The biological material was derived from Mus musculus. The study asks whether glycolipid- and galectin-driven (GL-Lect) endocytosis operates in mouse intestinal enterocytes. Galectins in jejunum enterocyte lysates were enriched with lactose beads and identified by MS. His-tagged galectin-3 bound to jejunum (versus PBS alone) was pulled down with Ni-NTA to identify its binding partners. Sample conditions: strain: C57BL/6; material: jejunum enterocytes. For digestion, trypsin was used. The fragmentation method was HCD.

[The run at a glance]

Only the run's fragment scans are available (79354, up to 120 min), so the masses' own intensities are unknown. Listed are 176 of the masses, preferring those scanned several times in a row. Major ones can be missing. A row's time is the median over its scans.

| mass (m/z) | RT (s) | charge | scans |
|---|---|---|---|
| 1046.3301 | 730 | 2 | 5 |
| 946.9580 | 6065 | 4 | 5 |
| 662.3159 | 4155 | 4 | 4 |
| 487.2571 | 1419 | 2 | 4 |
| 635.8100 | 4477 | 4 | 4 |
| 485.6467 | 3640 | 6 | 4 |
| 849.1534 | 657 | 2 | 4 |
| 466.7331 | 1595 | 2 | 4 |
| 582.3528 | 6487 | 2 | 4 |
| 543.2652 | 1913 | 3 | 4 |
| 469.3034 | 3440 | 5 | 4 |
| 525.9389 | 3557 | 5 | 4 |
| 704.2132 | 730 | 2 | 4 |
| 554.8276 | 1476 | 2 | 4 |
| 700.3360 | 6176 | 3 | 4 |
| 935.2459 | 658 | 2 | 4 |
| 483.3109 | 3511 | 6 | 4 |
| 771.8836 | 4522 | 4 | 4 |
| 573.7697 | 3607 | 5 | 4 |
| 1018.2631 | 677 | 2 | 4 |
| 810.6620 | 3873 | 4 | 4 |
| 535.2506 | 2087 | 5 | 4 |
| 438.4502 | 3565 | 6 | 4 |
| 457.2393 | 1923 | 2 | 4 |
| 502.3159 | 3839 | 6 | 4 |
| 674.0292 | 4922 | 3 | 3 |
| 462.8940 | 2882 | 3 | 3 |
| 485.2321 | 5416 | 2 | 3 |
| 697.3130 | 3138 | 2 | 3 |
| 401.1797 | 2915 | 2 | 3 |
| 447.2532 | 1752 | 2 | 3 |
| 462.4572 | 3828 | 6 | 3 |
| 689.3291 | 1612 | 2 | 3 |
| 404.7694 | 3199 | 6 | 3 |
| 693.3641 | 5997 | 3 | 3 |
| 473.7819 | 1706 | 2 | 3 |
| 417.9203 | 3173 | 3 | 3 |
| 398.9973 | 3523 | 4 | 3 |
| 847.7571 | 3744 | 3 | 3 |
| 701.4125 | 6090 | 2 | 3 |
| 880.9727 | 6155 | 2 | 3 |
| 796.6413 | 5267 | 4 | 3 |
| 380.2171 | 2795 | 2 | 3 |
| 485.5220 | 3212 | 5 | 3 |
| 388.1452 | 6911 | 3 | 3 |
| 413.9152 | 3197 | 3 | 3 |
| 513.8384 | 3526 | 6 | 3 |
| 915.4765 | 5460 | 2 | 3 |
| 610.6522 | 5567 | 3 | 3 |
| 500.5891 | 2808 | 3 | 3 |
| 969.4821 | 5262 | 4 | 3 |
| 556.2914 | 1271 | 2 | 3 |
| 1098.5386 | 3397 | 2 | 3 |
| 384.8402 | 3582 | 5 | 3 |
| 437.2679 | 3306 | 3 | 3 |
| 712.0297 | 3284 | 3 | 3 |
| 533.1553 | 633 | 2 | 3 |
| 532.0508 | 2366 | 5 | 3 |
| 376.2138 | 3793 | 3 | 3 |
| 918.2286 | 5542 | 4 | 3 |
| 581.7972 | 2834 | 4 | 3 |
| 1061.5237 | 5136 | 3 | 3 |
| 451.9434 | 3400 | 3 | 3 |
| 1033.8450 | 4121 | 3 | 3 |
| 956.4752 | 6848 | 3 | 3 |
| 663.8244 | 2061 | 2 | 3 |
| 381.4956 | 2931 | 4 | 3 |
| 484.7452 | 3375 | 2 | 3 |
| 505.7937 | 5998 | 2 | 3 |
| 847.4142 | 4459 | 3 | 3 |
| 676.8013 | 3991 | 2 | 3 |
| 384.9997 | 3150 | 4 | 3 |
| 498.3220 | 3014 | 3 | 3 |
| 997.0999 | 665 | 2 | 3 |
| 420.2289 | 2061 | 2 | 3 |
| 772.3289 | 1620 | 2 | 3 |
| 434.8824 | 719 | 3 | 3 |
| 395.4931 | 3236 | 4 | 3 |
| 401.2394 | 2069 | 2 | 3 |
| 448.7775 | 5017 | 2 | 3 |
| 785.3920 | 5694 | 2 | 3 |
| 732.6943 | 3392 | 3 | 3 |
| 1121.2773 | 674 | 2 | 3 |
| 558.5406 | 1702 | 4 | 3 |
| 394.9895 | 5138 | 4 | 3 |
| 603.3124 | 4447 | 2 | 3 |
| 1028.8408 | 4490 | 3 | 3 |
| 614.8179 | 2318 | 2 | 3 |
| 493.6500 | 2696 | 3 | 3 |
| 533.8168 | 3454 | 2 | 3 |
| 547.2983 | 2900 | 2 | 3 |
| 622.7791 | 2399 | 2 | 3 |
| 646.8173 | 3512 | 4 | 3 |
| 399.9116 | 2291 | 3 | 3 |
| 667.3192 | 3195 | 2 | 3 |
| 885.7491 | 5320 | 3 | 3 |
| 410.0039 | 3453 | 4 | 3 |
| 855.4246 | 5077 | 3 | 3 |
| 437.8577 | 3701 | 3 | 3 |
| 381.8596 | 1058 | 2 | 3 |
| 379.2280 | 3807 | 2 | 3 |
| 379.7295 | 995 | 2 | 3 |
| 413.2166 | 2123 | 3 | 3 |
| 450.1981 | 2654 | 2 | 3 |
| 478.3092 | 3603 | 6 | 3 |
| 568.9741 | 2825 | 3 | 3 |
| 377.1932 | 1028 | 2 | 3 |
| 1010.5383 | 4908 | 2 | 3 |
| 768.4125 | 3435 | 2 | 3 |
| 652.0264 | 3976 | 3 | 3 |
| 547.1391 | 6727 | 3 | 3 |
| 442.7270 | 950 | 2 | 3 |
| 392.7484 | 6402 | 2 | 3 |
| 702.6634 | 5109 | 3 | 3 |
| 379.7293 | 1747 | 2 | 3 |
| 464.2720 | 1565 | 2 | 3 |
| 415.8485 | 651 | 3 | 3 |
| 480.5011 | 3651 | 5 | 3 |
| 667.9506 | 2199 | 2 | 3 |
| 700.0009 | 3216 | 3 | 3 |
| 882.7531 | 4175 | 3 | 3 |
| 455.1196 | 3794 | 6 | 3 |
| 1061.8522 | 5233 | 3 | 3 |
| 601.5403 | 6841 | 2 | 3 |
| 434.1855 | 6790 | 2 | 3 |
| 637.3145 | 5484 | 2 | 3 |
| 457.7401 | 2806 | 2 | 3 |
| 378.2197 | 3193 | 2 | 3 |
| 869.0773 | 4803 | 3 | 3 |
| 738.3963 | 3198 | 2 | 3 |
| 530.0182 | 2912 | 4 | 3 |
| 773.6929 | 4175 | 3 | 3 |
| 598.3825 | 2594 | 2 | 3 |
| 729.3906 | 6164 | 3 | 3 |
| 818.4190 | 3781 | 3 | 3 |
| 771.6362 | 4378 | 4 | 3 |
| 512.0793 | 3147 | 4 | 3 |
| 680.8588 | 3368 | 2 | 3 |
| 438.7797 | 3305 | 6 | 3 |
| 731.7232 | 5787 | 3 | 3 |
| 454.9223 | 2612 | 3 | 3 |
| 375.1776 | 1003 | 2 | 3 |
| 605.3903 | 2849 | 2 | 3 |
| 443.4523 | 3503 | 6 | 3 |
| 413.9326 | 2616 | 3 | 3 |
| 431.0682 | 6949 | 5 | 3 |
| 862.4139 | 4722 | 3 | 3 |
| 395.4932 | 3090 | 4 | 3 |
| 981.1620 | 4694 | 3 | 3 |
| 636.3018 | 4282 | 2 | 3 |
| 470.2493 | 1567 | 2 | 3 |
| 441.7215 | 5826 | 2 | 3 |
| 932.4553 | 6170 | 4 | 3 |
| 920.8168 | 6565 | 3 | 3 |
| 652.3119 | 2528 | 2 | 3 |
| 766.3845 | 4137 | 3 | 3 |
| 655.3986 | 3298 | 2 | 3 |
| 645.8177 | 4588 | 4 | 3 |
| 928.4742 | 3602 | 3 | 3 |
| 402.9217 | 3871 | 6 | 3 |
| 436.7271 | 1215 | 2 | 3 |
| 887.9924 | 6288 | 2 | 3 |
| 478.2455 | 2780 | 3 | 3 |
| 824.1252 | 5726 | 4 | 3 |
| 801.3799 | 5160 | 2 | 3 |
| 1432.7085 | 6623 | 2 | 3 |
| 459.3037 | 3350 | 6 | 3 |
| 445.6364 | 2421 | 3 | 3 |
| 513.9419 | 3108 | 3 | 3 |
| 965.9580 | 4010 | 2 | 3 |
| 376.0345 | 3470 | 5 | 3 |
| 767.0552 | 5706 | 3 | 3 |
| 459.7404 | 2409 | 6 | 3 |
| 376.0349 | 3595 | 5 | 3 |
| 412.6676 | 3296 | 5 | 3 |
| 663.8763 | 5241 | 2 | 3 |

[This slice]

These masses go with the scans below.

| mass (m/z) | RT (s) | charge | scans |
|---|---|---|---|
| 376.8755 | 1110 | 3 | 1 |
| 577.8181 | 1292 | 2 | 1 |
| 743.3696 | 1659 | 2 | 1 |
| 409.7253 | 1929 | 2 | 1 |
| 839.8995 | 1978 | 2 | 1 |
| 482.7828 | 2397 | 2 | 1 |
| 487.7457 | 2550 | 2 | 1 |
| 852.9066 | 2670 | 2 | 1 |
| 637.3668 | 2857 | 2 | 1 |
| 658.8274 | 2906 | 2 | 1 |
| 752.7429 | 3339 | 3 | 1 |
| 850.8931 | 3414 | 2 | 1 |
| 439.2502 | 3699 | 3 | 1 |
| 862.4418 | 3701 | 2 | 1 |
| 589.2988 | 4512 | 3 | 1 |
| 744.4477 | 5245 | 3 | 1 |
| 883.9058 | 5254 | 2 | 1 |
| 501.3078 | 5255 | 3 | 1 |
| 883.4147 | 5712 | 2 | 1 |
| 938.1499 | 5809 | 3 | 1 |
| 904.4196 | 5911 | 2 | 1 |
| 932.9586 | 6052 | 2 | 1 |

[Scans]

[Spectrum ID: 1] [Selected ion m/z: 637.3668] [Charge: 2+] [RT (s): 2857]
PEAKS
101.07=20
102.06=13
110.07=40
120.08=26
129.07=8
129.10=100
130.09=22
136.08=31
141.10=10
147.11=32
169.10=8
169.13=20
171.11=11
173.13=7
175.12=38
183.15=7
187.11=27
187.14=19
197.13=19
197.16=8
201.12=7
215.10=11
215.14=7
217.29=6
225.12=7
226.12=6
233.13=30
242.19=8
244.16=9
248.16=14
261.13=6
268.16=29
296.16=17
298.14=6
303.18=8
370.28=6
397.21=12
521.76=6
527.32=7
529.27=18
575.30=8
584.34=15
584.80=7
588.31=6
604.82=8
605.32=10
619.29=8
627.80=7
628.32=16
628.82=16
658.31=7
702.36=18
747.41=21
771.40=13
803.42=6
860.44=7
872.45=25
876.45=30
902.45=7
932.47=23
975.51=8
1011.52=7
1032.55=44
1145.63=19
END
Best match: KLGVEYGPAAIR [near certain]
Marked peaks: y1 = 175.12 | y6 = 584.34 | y8 = 876.45 | y9 = 975.51 | y10 = 1032.55 | y11 = 1145.63 | b2 = 242.19 | b5 = 527.32 | b7 = 747.41 | GPA internal = 226.12 | Imm-E = 102.06 | Imm-Y = 136.08

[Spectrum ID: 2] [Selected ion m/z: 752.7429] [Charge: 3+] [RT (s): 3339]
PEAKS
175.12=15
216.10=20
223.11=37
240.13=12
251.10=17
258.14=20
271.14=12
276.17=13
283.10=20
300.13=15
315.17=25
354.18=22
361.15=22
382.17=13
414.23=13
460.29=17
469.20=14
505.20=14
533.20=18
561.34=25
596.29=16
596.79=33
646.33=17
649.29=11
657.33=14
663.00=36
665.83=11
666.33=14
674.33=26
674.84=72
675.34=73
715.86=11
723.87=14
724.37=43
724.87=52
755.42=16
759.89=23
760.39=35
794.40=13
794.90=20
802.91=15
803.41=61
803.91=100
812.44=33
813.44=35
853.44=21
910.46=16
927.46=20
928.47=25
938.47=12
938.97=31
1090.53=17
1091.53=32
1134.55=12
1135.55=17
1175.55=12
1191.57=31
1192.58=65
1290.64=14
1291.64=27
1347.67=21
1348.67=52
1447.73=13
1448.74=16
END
Best match: GVQGPPGPTGKPGKRGRPGADGGR [long shot] or (cam)-TVVDIDTIGTFNVSSVLYKK [long shot]
Another sequence also explains some of the peaks.
Marked peaks, taking the likeliest candidate: y1 = 175.12

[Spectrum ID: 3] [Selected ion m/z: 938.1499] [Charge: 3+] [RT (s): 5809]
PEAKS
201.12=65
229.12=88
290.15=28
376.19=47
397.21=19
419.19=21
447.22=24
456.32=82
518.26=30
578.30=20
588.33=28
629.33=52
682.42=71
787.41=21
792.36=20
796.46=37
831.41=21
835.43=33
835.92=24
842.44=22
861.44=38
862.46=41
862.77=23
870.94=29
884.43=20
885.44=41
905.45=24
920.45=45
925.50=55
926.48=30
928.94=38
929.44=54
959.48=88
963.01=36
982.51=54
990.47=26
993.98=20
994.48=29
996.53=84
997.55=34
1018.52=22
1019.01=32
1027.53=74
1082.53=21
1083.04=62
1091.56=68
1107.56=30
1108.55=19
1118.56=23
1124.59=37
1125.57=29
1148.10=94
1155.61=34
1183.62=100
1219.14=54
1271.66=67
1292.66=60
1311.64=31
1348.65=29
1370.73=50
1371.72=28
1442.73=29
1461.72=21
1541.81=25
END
Best match: VEFAALQEALAHALTEKEGTDQELAK [near certain]
Marked peaks: y5 = 588.33 | y8 = 861.44 | y9 = 990.47 | y10 = 1118.56 | y12 = 1348.65 | y13 = 1461.72 | y15++ = 835.43 | y16++ = 870.94 | y18++ = 963.01 | y19++ = 1027.53 | y20++ = 1091.56 | y21++ = 1148.10 | y22++ = 1183.62 | y23++ = 1219.14 | y24++ = 1292.66 | b2 = 229.12 | b3 = 376.19 | b4 = 447.22 | b5 = 518.26 | b9 = 959.48 | y19-H2O++ = 1018.52 | y19-NH3++ = 1019.01 | y20-H2O++ = 1082.53 | y20-NH3++ = 1083.04 | a2 = 201.12 | FAA internal = 290.15 | EFAA internal = 419.19

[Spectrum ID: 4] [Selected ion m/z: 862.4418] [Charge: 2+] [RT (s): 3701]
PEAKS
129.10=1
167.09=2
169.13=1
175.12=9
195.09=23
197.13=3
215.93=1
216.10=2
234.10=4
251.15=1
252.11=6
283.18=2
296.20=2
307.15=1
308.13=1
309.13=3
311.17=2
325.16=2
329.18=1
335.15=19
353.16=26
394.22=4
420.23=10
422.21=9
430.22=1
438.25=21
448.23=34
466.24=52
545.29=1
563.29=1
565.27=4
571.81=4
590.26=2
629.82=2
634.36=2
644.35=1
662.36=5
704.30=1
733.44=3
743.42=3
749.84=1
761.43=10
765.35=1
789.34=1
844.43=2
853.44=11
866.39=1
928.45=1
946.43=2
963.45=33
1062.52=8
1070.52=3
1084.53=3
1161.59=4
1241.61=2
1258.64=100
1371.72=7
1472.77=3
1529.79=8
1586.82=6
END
Best match: HGGTIPVVPTAEFQDR [near certain]
Marked peaks: y1 = 175.12 | y4 = 565.27 | y6 = 765.35 | y7 = 866.39 | y8 = 963.45 | y9 = 1062.52 | y10 = 1161.59 | y11 = 1258.64 | y11++ = 629.82 | y12 = 1371.72 | y13 = 1472.77 | y14 = 1529.79 | y15 = 1586.82 | b2 = 195.09 | b3 = 252.11 | b4 = 353.16 | b5 = 466.24 | b6 = 563.29 | b7 = 662.36 | b8 = 761.43 | y8-NH3 = 946.43 | y11-NH3 = 1241.61 | b3-H2O = 234.10 | b4-H2O = 335.15 | b5-H2O = 448.23 | b6-H2O = 545.29 | b7-H2O = 644.35 | b8-H2O = 743.42 | a2 = 167.09 | a4 = 325.16 | a5 = 438.25 | a7 = 634.36 | a8 = 733.44 | precursor-H2O++ = 853.44 | PV-CO internal = 169.13 | PV internal = 197.13 | GGT internal = 216.10 | PVV internal = 296.20 | GGTI internal = 329.18

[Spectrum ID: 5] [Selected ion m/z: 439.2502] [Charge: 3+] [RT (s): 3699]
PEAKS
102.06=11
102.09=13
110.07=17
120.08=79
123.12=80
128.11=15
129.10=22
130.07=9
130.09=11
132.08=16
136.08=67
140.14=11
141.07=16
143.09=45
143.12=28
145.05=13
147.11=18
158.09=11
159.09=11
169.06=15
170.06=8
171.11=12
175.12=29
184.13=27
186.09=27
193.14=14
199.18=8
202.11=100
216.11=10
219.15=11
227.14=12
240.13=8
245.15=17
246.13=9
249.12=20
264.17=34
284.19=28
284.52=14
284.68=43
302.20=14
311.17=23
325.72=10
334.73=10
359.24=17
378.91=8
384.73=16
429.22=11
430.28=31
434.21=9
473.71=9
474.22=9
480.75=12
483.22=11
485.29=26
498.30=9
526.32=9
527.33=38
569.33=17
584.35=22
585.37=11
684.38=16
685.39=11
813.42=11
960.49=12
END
Relative to scan 1, the neutral mass is about 42.01 Da heavier. Shared peaks include scan 1's y1 and y6. Shifted by that mass: that scan's b5 to 569.33.
Best match: (ac)-KLGVEYGPAAIR [toss-up]
Marked peaks: y1 = 175.12 | y3 = 359.24 | y4 = 430.28 | y5 = 527.33 | y5++ = 264.17 | y6 = 584.35 | b1 = 171.11 | b5 = 569.33 | y1-NH3 = 158.09 | a1 = 143.12 | PAA internal = 240.13 | Imm-E = 102.06 | Imm-Y = 136.08

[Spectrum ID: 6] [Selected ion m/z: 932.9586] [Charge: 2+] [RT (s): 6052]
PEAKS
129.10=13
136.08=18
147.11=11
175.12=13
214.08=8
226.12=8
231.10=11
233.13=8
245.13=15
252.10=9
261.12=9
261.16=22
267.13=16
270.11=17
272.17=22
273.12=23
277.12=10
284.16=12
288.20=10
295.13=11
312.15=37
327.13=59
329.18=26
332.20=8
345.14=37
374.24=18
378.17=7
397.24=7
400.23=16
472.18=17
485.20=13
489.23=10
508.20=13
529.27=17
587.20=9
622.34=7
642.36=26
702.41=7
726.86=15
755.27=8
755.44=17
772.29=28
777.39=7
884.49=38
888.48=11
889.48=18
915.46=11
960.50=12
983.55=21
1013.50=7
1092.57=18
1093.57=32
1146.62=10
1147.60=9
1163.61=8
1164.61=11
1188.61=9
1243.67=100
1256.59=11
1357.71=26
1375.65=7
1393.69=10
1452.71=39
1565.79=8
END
Best match: (ac)-ASSGYNPYVEIIEQPR [near certain]
Marked peaks: y1 = 175.12 | y2 = 272.17 | y3 = 400.23 | y4 = 529.27 | y5 = 642.36 | y6 = 755.44 | y7 = 884.49 | y8 = 983.55 | y9 = 1146.62 | y10 = 1243.67 | y10++ = 622.34 | y11 = 1357.71 | b4 = 345.14 | b5 = 508.20 | b3-H2O = 270.11 | b4-H2O = 327.13 | QP internal = 226.12 | PY-CO internal = 233.13 | PY internal = 261.12 | PYVE internal = 489.23 | Imm-Y = 136.08

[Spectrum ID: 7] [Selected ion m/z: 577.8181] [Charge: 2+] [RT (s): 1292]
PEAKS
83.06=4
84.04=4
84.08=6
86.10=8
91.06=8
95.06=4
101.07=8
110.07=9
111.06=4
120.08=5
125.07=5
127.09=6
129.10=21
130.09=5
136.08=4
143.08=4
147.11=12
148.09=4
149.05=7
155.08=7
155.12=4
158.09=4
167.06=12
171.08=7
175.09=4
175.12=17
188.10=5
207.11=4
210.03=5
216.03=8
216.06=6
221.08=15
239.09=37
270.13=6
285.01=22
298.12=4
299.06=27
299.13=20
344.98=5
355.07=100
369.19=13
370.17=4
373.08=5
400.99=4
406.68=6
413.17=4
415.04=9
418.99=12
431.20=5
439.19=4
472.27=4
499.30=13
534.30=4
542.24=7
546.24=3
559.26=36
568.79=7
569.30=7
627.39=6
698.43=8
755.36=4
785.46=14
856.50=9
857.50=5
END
Best match: (+26)-SGQASAKPNLR [toss-up]
Marked peaks: y1 = 175.12 | y4 = 499.30 | y5 = 627.39 | y6 = 698.43 | y7 = 785.46 | y8 = 856.50 | b2 = 171.08 | b3 = 299.13 | b4 = 370.17 | y1-NH3 = 158.09 | b5-H2O = 439.19 | a2 = 143.08 | precursor-NH3++ = 569.30 | Imm-Q-NH3 = 84.04 | Imm-K-NH3 = 84.08 | Imm-L/I = 86.10 | Imm-Q = 101.07

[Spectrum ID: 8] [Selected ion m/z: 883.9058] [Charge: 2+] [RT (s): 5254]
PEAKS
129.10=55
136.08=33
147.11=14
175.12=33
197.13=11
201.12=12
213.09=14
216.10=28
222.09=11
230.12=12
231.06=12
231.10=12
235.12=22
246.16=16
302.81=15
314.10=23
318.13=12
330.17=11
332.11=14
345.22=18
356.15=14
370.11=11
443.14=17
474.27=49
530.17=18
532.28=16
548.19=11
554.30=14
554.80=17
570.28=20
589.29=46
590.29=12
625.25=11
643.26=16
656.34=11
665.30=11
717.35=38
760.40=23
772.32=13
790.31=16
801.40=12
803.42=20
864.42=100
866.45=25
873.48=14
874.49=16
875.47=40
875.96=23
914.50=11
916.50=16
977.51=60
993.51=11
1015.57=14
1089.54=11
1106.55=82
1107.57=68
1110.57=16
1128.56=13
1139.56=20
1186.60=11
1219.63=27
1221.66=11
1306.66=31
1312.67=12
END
Best match: DDTESLEIFQN(deam)EVAR [near certain]
Marked peaks: y1 = 175.12 | y2 = 246.16 | y3 = 345.22 | y4 = 474.27 | y5 = 589.29 | y6 = 717.35 | y7 = 864.42 | y8 = 977.51 | y9 = 1106.55 | y10 = 1219.63 | y11 = 1306.66 | b2 = 231.06 | b3 = 332.11 | b5 = 548.19 | b7 = 790.31 | b3-H2O = 314.10 | b4-H2O = 443.14 | b5-H2O = 530.17 | b6-H2O = 643.26 | SL internal = 201.12 | TE-H2O internal = 213.09 | TE internal = 231.10 | TES internal = 318.13

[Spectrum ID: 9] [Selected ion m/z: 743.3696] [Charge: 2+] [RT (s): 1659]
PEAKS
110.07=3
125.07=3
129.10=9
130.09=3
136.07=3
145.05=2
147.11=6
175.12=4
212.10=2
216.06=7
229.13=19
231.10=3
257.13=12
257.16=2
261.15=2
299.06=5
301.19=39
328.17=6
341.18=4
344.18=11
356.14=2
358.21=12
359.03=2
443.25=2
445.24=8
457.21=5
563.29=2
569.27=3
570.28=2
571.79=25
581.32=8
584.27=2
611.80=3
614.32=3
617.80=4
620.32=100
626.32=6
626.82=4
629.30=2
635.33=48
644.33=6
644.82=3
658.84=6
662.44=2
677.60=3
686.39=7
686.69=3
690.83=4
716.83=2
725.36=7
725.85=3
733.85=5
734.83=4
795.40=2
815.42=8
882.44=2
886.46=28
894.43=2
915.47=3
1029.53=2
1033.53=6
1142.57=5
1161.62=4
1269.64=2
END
Best match: no peptide assigned

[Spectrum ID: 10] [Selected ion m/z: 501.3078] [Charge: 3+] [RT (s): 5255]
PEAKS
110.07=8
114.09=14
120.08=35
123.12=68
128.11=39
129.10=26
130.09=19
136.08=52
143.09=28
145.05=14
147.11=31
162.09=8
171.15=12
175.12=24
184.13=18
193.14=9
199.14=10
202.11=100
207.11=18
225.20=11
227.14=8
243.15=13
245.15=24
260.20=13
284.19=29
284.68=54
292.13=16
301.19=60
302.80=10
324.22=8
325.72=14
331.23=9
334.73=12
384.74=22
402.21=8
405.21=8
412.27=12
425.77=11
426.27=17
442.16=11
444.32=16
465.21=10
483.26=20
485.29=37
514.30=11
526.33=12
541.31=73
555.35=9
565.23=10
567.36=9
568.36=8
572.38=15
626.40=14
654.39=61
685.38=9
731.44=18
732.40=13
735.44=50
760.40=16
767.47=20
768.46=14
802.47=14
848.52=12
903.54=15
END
Best match: IRAAEILYQLALK [near certain]
Marked peaks: y1 = 147.11 | y2 = 260.20 | y3 = 331.23 | y4 = 444.32 | y5 = 572.38 | y6 = 735.44 | y7 = 848.52 | b4 = 412.27 | b5 = 541.31 | b6 = 654.39 | b7 = 767.47 | y1-H2O = 129.10 | y1-NH3 = 130.09 | y5-NH3 = 555.35 | a6 = 626.40 | LYQ internal = 405.21 | QLAL internal = 426.27 | Imm-Y = 136.08

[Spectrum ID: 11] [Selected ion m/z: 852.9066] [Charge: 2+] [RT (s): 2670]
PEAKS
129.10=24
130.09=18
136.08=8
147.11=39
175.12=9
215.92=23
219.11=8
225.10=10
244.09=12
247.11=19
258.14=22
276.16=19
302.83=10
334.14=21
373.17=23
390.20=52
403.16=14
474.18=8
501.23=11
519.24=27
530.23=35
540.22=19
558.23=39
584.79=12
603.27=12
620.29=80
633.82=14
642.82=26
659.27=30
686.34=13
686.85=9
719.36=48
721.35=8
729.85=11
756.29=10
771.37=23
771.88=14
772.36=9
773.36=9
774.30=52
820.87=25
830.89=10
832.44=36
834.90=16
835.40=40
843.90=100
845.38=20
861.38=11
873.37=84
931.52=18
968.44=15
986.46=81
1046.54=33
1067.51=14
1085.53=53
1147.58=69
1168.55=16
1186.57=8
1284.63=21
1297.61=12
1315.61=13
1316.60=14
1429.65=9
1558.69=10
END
Best match: (+26)-YGSSHTDVIVTENEK [likely]
Marked peaks: y1 = 147.11 | y2 = 276.16 | y3 = 390.20 | y4 = 519.24 | y5 = 620.29 | y6 = 719.36 | y7 = 832.44 | y8 = 931.52 | y9 = 1046.54 | y10 = 1147.58 | y11 = 1284.63 | y11++ = 642.82 | y12++ = 686.34 | y13++ = 729.85 | b2 = 247.11 | b3 = 334.14 | b5 = 558.23 | b6 = 659.27 | b7 = 774.30 | b8 = 873.37 | b9 = 986.46 | b10 = 1085.53 | b11 = 1186.57 | b12 = 1315.61 | b13 = 1429.65 | b14 = 1558.69 | y1-H2O = 129.10 | y1-NH3 = 130.09 | y2-H2O = 258.14 | y3-NH3 = 373.17 | y4-H2O = 501.23 | y5-NH3 = 603.27 | y11-H2O++ = 633.82 | y13-NH3++ = 721.35 | b4-H2O = 403.16 | b5-H2O = 540.22 | b7-H2O = 756.29 | b9-H2O = 968.44 | b10-H2O = 1067.51 | b11-H2O = 1168.55 | b11-H2O++ = 584.79 | b12-H2O = 1297.61 | a2 = 219.11 | a5 = 530.23 | a8 = 845.38 | precursor-H2O++ = 843.90 | SH internal = 225.10 | EN internal = 244.09 | TENE internal = 474.18 | Imm-Y = 136.08 | b12 isotope = 1316.60

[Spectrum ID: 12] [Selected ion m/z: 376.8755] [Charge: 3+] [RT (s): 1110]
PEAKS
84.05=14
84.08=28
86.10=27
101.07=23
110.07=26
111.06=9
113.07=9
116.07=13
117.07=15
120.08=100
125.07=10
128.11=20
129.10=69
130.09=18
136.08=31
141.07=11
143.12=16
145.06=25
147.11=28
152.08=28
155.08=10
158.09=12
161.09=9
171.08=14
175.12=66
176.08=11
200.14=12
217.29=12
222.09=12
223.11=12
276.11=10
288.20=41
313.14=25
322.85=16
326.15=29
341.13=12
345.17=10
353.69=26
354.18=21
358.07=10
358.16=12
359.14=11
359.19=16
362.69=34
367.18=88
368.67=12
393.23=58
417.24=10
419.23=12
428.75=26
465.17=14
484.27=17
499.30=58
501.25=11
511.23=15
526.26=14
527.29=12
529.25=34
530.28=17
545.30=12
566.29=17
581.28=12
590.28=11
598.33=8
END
Best match: SGQASAKPNLR [near certain]
Marked peaks: y1 = 175.12 | y2 = 288.20 | y4 = 499.30 | y8++ = 428.75 | b2 = 145.06 | y1-NH3 = 158.09 | y9-NH3++ = 484.27 | a2 = 117.07 | Imm-Q-NH3 = 84.05 | Imm-K-NH3 = 84.08 | Imm-L/I = 86.10 | Imm-Q = 101.07

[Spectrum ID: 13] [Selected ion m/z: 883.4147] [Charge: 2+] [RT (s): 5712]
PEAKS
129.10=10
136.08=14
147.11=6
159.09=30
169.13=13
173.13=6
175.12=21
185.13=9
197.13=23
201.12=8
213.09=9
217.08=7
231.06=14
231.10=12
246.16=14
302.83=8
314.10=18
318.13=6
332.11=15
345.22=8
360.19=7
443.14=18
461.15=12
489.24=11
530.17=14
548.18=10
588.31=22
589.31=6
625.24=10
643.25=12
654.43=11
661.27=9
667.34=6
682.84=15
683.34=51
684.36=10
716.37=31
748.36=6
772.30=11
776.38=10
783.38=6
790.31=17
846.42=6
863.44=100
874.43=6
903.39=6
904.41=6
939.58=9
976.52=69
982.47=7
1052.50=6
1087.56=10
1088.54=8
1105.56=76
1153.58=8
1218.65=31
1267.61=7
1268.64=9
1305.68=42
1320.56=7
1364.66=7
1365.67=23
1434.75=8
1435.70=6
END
Compared with scan 8, the neutral mass is about 0.98 Da lighter. Shared peaks include that scan's b2, b3, b5, b7, y1, y2 and y3. Moved by the same mass: scan 8's y5 to 588.31, y6 to 716.37, y7 to 863.44, y8 to 976.52, y9 to 1105.56.
Best match: DDTESLEIFQNEVAR [near certain]
Marked peaks: y1 = 175.12 | y2 = 246.16 | y3 = 345.22 | y5 = 588.31 | y6 = 716.37 | y7 = 863.44 | y8 = 976.52 | y9 = 1105.56 | y10 = 1218.65 | y11 = 1305.68 | b2 = 231.06 | b3 = 332.11 | b4 = 461.15 | b5 = 548.18 | b6 = 661.27 | b7 = 790.31 | b8 = 903.39 | y7-NH3 = 846.42 | y9-H2O = 1087.56 | y9-NH3 = 1088.54 | b3-H2O = 314.10 | b4-H2O = 443.14 | b5-H2O = 530.17 | b6-H2O = 643.25 | b7-H2O = 772.30 | SL-CO internal = 173.13 | SL internal = 201.12 | TE-H2O internal = 213.09 | DT internal = 217.08 | TE internal = 231.10 | TES internal = 318.13

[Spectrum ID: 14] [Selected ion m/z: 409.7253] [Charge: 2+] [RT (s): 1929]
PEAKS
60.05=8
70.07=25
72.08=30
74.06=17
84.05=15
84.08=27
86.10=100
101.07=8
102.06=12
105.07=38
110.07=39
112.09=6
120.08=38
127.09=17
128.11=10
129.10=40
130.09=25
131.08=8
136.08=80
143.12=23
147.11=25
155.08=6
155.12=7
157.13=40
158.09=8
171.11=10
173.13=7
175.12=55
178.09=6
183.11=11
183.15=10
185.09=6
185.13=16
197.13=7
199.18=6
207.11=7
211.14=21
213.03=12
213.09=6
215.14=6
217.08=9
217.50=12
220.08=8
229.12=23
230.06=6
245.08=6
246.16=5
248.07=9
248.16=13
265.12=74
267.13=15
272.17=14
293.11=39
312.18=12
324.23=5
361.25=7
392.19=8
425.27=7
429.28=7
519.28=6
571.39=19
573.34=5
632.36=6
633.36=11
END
Best match: SC(cam)PLLTK [very likely]
Marked peaks: y1 = 147.11 | y2 = 248.16 | y3 = 361.25 | y5 = 571.39 | b2 = 248.07 | y1-H2O = 129.10 | y1-NH3 = 130.09 | b2-H2O = 230.06 | a1 = 60.05 | a2 = 220.08 | PLL internal = 324.23 | Imm-P = 70.07 | Imm-T = 74.06 | Imm-K-NH3 = 84.08 | Imm-L/I = 86.10

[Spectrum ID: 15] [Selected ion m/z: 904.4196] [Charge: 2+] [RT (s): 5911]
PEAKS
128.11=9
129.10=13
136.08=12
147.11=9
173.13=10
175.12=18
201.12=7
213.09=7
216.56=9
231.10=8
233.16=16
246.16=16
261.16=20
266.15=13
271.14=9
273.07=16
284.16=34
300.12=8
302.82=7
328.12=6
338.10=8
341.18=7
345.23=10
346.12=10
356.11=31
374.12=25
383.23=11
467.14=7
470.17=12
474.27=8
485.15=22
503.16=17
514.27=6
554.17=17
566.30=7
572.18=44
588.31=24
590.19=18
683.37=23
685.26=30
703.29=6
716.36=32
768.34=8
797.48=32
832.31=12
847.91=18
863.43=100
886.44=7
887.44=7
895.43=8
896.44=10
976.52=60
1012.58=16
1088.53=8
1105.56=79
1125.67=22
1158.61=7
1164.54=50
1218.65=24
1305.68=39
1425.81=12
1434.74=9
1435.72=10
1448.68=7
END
Relative to scan 13, the neutral mass is about 42.01 Da heavier. The peaks in common include scan 13's y3, y5, y6, y7, y8, y9, y10 and y11. Shifted by that mass: scan 13's b2 to 273.07, b3 to 374.12, b4 to 503.16, b5 to 590.19, b6 to 703.29.
Best match: (ac)-DDTESLEIFQNEVAR [very likely]
Marked peaks: y1 = 175.12 | y2 = 246.16 | y3 = 345.23 | y4 = 474.27 | y5 = 588.31 | y6 = 716.36 | y7 = 863.43 | y8 = 976.52 | y9 = 1105.56 | y10 = 1218.65 | y11 = 1305.68 | y12 = 1434.74 | b2 = 273.07 | b3 = 374.12 | b4 = 503.16 | b5 = 590.19 | b6 = 703.29 | b7 = 832.31 | y9-NH3 = 1088.53 | b3-H2O = 356.11 | b4-H2O = 485.15 | b5-H2O = 572.18 | b6-H2O = 685.26 | a3 = 346.12 | SL-CO internal = 173.13 | SL internal = 201.12 | TE-H2O internal = 213.09 | TE internal = 231.10 | IF-CO internal = 233.16 | IF internal = 261.16

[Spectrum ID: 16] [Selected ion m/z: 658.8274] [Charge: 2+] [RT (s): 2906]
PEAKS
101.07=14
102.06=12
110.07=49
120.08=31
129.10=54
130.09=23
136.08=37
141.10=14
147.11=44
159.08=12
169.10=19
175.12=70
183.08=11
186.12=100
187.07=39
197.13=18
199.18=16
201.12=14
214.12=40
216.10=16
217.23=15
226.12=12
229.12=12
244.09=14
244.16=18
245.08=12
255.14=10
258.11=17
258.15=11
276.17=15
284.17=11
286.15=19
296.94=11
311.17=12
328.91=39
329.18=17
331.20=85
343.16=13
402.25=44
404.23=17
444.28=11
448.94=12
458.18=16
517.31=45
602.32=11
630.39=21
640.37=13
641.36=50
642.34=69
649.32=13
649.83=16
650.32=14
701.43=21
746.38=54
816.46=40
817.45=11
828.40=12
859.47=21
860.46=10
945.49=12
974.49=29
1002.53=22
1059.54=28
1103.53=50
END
Best match: ADAGGEDAILQTR [near certain]
Marked peaks: y1 = 175.12 | y2 = 276.17 | y3 = 404.23 | y4 = 517.31 | y5 = 630.39 | y6 = 701.43 | y7 = 816.46 | y8 = 945.49 | y9 = 1002.53 | y10 = 1059.54 | b2 = 187.07 | b3 = 258.11 | a2 = 159.08 | precursor-H2O++ = 649.83 | precursor-NH3++ = 650.32 | DAG internal = 244.09 | Imm-Q = 101.07 | Imm-E = 102.06

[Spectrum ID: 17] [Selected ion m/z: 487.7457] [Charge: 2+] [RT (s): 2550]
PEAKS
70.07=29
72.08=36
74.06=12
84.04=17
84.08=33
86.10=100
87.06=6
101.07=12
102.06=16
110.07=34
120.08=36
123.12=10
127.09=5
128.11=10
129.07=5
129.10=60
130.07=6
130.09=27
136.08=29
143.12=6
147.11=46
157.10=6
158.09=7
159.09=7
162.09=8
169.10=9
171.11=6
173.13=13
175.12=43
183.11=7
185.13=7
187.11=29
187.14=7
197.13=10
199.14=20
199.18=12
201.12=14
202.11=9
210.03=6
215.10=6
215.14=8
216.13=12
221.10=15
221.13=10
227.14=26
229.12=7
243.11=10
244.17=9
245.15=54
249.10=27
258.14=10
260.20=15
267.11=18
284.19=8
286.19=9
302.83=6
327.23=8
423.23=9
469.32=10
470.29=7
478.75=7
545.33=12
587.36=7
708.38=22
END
Best match: EHYALWR [very likely]
Marked peaks: y1 = 175.12 | y5 = 708.38 | y6++ = 423.23 | b2 = 267.11 | y1-NH3 = 158.09 | b2-H2O = 249.10 | a1 = 102.06 | Imm-E-H2O = 84.04 | Imm-L/I = 86.10 | Imm-H = 110.07 | Imm-Y = 136.08 | Imm-W = 159.09

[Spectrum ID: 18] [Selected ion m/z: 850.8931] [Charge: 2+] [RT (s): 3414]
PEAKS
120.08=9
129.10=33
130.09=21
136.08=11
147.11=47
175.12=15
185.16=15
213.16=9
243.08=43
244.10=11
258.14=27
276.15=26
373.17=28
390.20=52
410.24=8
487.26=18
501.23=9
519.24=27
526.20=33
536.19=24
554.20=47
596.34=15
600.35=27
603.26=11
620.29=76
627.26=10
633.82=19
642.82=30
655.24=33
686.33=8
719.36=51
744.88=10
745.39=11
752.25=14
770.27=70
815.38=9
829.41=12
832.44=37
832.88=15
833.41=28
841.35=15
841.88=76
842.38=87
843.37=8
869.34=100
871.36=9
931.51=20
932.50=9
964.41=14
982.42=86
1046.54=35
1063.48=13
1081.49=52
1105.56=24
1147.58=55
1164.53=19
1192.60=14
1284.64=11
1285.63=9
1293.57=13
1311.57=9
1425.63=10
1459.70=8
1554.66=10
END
Best match: unknown

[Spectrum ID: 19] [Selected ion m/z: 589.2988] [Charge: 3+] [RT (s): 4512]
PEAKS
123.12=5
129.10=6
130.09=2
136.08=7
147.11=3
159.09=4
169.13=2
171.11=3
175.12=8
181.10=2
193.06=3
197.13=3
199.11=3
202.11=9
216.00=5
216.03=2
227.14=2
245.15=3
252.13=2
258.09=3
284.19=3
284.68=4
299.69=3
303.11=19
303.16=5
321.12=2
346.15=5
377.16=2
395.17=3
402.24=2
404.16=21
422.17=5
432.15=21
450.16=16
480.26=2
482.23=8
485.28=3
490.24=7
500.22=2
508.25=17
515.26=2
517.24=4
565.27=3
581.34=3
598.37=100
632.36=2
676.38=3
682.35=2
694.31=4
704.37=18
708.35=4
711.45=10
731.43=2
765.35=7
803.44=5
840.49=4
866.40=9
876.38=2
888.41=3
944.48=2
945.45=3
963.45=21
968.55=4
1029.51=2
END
Relative to scan 4, this peptide measures about 42.01 Da heavier. Recurring here: that scan's y1, y4, y6, y7 and y8. Shifted by that mass: scan 4's b4 to 395.17, b5 to 508.25, b7 to 704.37, b8 to 803.44.
Best match: (ac)-HGGTIPVVPTAEFQDR [very likely]
Marked peaks: y1 = 175.12 | y4 = 565.27 | y5 = 694.31 | y6 = 765.35 | y7 = 866.40 | y8 = 963.45 | y8++ = 482.23 | b4 = 395.17 | b5 = 508.25 | b6++ = 303.16 | b7 = 704.37 | b8 = 803.44 | b4-H2O = 377.16 | b5-H2O = 490.24 | a5 = 480.26 | a7 = 676.38

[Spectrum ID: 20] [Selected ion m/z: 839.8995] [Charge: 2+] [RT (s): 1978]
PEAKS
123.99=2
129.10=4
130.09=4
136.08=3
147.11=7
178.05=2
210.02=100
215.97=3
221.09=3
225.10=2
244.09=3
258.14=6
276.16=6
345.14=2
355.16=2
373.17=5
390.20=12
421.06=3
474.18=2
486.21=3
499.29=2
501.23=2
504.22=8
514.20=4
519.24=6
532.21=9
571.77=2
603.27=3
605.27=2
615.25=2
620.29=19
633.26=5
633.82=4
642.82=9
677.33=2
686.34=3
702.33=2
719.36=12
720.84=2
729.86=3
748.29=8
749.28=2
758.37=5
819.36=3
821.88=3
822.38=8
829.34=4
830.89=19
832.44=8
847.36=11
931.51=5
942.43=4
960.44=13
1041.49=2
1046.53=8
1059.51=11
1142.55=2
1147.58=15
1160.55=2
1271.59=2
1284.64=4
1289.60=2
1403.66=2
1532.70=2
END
Best match: YGSSHTDVIVTENEK [near certain]
Marked peaks: y1 = 147.11 | y2 = 276.16 | y3 = 390.20 | y4 = 519.24 | y5 = 620.29 | y6 = 719.36 | y7 = 832.44 | y8 = 931.51 | y9 = 1046.53 | y10 = 1147.58 | y11 = 1284.64 | y11++ = 642.82 | y12++ = 686.34 | y13++ = 729.86 | y14++ = 758.37 | b2 = 221.09 | b5 = 532.21 | b6 = 633.26 | b7 = 748.29 | b8 = 847.36 | b9 = 960.44 | b10 = 1059.51 | b11 = 1160.55 | b12 = 1289.60 | b13 = 1403.66 | b13++ = 702.33 | b14 = 1532.70 | y1-H2O = 129.10 | y1-NH3 = 130.09 | y2-H2O = 258.14 | y3-NH3 = 373.17 | y4-H2O = 501.23 | y5-NH3 = 603.27 | y11-H2O++ = 633.82 | y12-H2O++ = 677.33 | y13-H2O++ = 720.84 | b5-H2O = 514.20 | b6-H2O = 615.25 | b8-H2O = 829.34 | b9-H2O = 942.43 | b10-H2O = 1041.49 | b11-H2O = 1142.55 | b11-H2O++ = 571.77 | b12-H2O = 1271.59 | a5 = 504.22 | a6 = 605.27 | a8 = 819.36 | precursor-H2O++ = 830.89 | SH internal = 225.10 | EN internal = 244.09 | TEN internal = 345.14 | Imm-Y = 136.08

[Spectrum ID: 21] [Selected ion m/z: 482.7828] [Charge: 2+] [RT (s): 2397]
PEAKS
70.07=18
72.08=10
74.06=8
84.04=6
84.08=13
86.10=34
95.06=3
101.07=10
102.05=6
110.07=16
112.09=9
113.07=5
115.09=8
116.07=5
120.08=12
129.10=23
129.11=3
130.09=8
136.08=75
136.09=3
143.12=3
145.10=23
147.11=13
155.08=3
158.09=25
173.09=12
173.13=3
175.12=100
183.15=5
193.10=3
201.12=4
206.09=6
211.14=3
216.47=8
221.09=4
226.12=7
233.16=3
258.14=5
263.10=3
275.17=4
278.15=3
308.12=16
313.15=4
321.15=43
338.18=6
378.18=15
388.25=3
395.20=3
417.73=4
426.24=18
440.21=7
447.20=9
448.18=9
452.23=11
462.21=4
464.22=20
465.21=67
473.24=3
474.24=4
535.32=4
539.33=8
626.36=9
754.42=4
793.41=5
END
Best match: LPQSPVAPR [very likely]
Marked peaks: y1 = 175.12 | y5 = 539.33 | y6 = 626.36 | y7 = 754.42 | b2 = 211.14 | b4 = 426.24 | y1-NH3 = 158.09 | y8-NH3++ = 417.73 | a2 = 183.15 | PQS internal = 313.15 | Imm-P = 70.07 | Imm-V = 72.08 | Imm-Q-NH3 = 84.04 | Imm-L/I = 86.10 | Imm-Q = 101.07 | Imm-R-NH3 = 112.09 | Imm-R = 129.11

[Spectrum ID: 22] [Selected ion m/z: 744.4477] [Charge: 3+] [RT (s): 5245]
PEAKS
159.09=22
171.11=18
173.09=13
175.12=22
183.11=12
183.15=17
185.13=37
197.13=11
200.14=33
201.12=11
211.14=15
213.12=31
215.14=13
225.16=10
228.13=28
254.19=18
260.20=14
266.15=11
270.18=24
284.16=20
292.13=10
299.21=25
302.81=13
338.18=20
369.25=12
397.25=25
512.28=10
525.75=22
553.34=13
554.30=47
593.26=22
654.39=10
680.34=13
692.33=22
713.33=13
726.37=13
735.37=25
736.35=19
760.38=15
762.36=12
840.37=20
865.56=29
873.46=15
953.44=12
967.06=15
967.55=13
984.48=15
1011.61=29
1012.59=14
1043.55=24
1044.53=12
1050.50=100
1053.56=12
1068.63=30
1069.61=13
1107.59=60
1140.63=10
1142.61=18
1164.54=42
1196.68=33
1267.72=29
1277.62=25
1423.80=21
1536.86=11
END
Best match: (cam)-LKPSVIIGVAGAGPLFTHGVIK [likely]
Marked peaks: y2 = 260.20 | y5 = 553.34 | y6 = 654.39 | y9 = 1011.61 | y10 = 1068.63 | y12 = 1196.68 | y13 = 1267.72 | y15 = 1423.80 | y16 = 1536.86 | y20++ = 967.06 | b1 = 171.11 | b2 = 299.21 | b8 = 865.56 | GVA internal = 228.13 | PSV-H2O internal = 266.15 | IGV internal = 270.18 | PSV internal = 284.16

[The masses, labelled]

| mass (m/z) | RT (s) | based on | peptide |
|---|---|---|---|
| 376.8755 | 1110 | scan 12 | SGQASAKPNLR |
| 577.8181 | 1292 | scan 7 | (+26)-SGQASAKPNLR (uncertain) |
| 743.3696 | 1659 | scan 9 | no label |
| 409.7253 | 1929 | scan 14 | SC(cam)PLLTK |
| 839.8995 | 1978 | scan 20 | YGSSHTDVIVTENEK |
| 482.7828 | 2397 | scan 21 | LPQSPVAPR |
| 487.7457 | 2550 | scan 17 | EHYALWR |
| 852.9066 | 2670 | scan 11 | (+26)-YGSSHTDVIVTENEK (uncertain) |
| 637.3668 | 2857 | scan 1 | KLGVEYGPAAIR |
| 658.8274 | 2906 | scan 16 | ADAGGEDAILQTR |
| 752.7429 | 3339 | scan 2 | GVQGPPGPTGKPGKRGRPGADGGR (only a guess) |
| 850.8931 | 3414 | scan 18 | no label |
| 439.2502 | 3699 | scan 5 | (ac)-KLGVEYGPAAIR (uncertain) |
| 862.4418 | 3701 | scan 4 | HGGTIPVVPTAEFQDR |
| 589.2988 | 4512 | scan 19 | (ac)-HGGTIPVVPTAEFQDR |
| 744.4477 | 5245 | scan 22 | (cam)-LKPSVIIGVAGAGPLFTHGVIK (uncertain) |
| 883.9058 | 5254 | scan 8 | DDTESLEIFQN(deam)EVAR |
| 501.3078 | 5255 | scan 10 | IRAAEILYQLALK |
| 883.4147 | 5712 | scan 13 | DDTESLEIFQNEVAR |
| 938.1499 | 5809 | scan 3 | VEFAALQEALAHALTEKEGTDQELAK |
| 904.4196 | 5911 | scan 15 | (ac)-DDTESLEIFQNEVAR |
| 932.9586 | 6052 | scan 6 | (ac)-ASSGYNPYVEIIEQPR |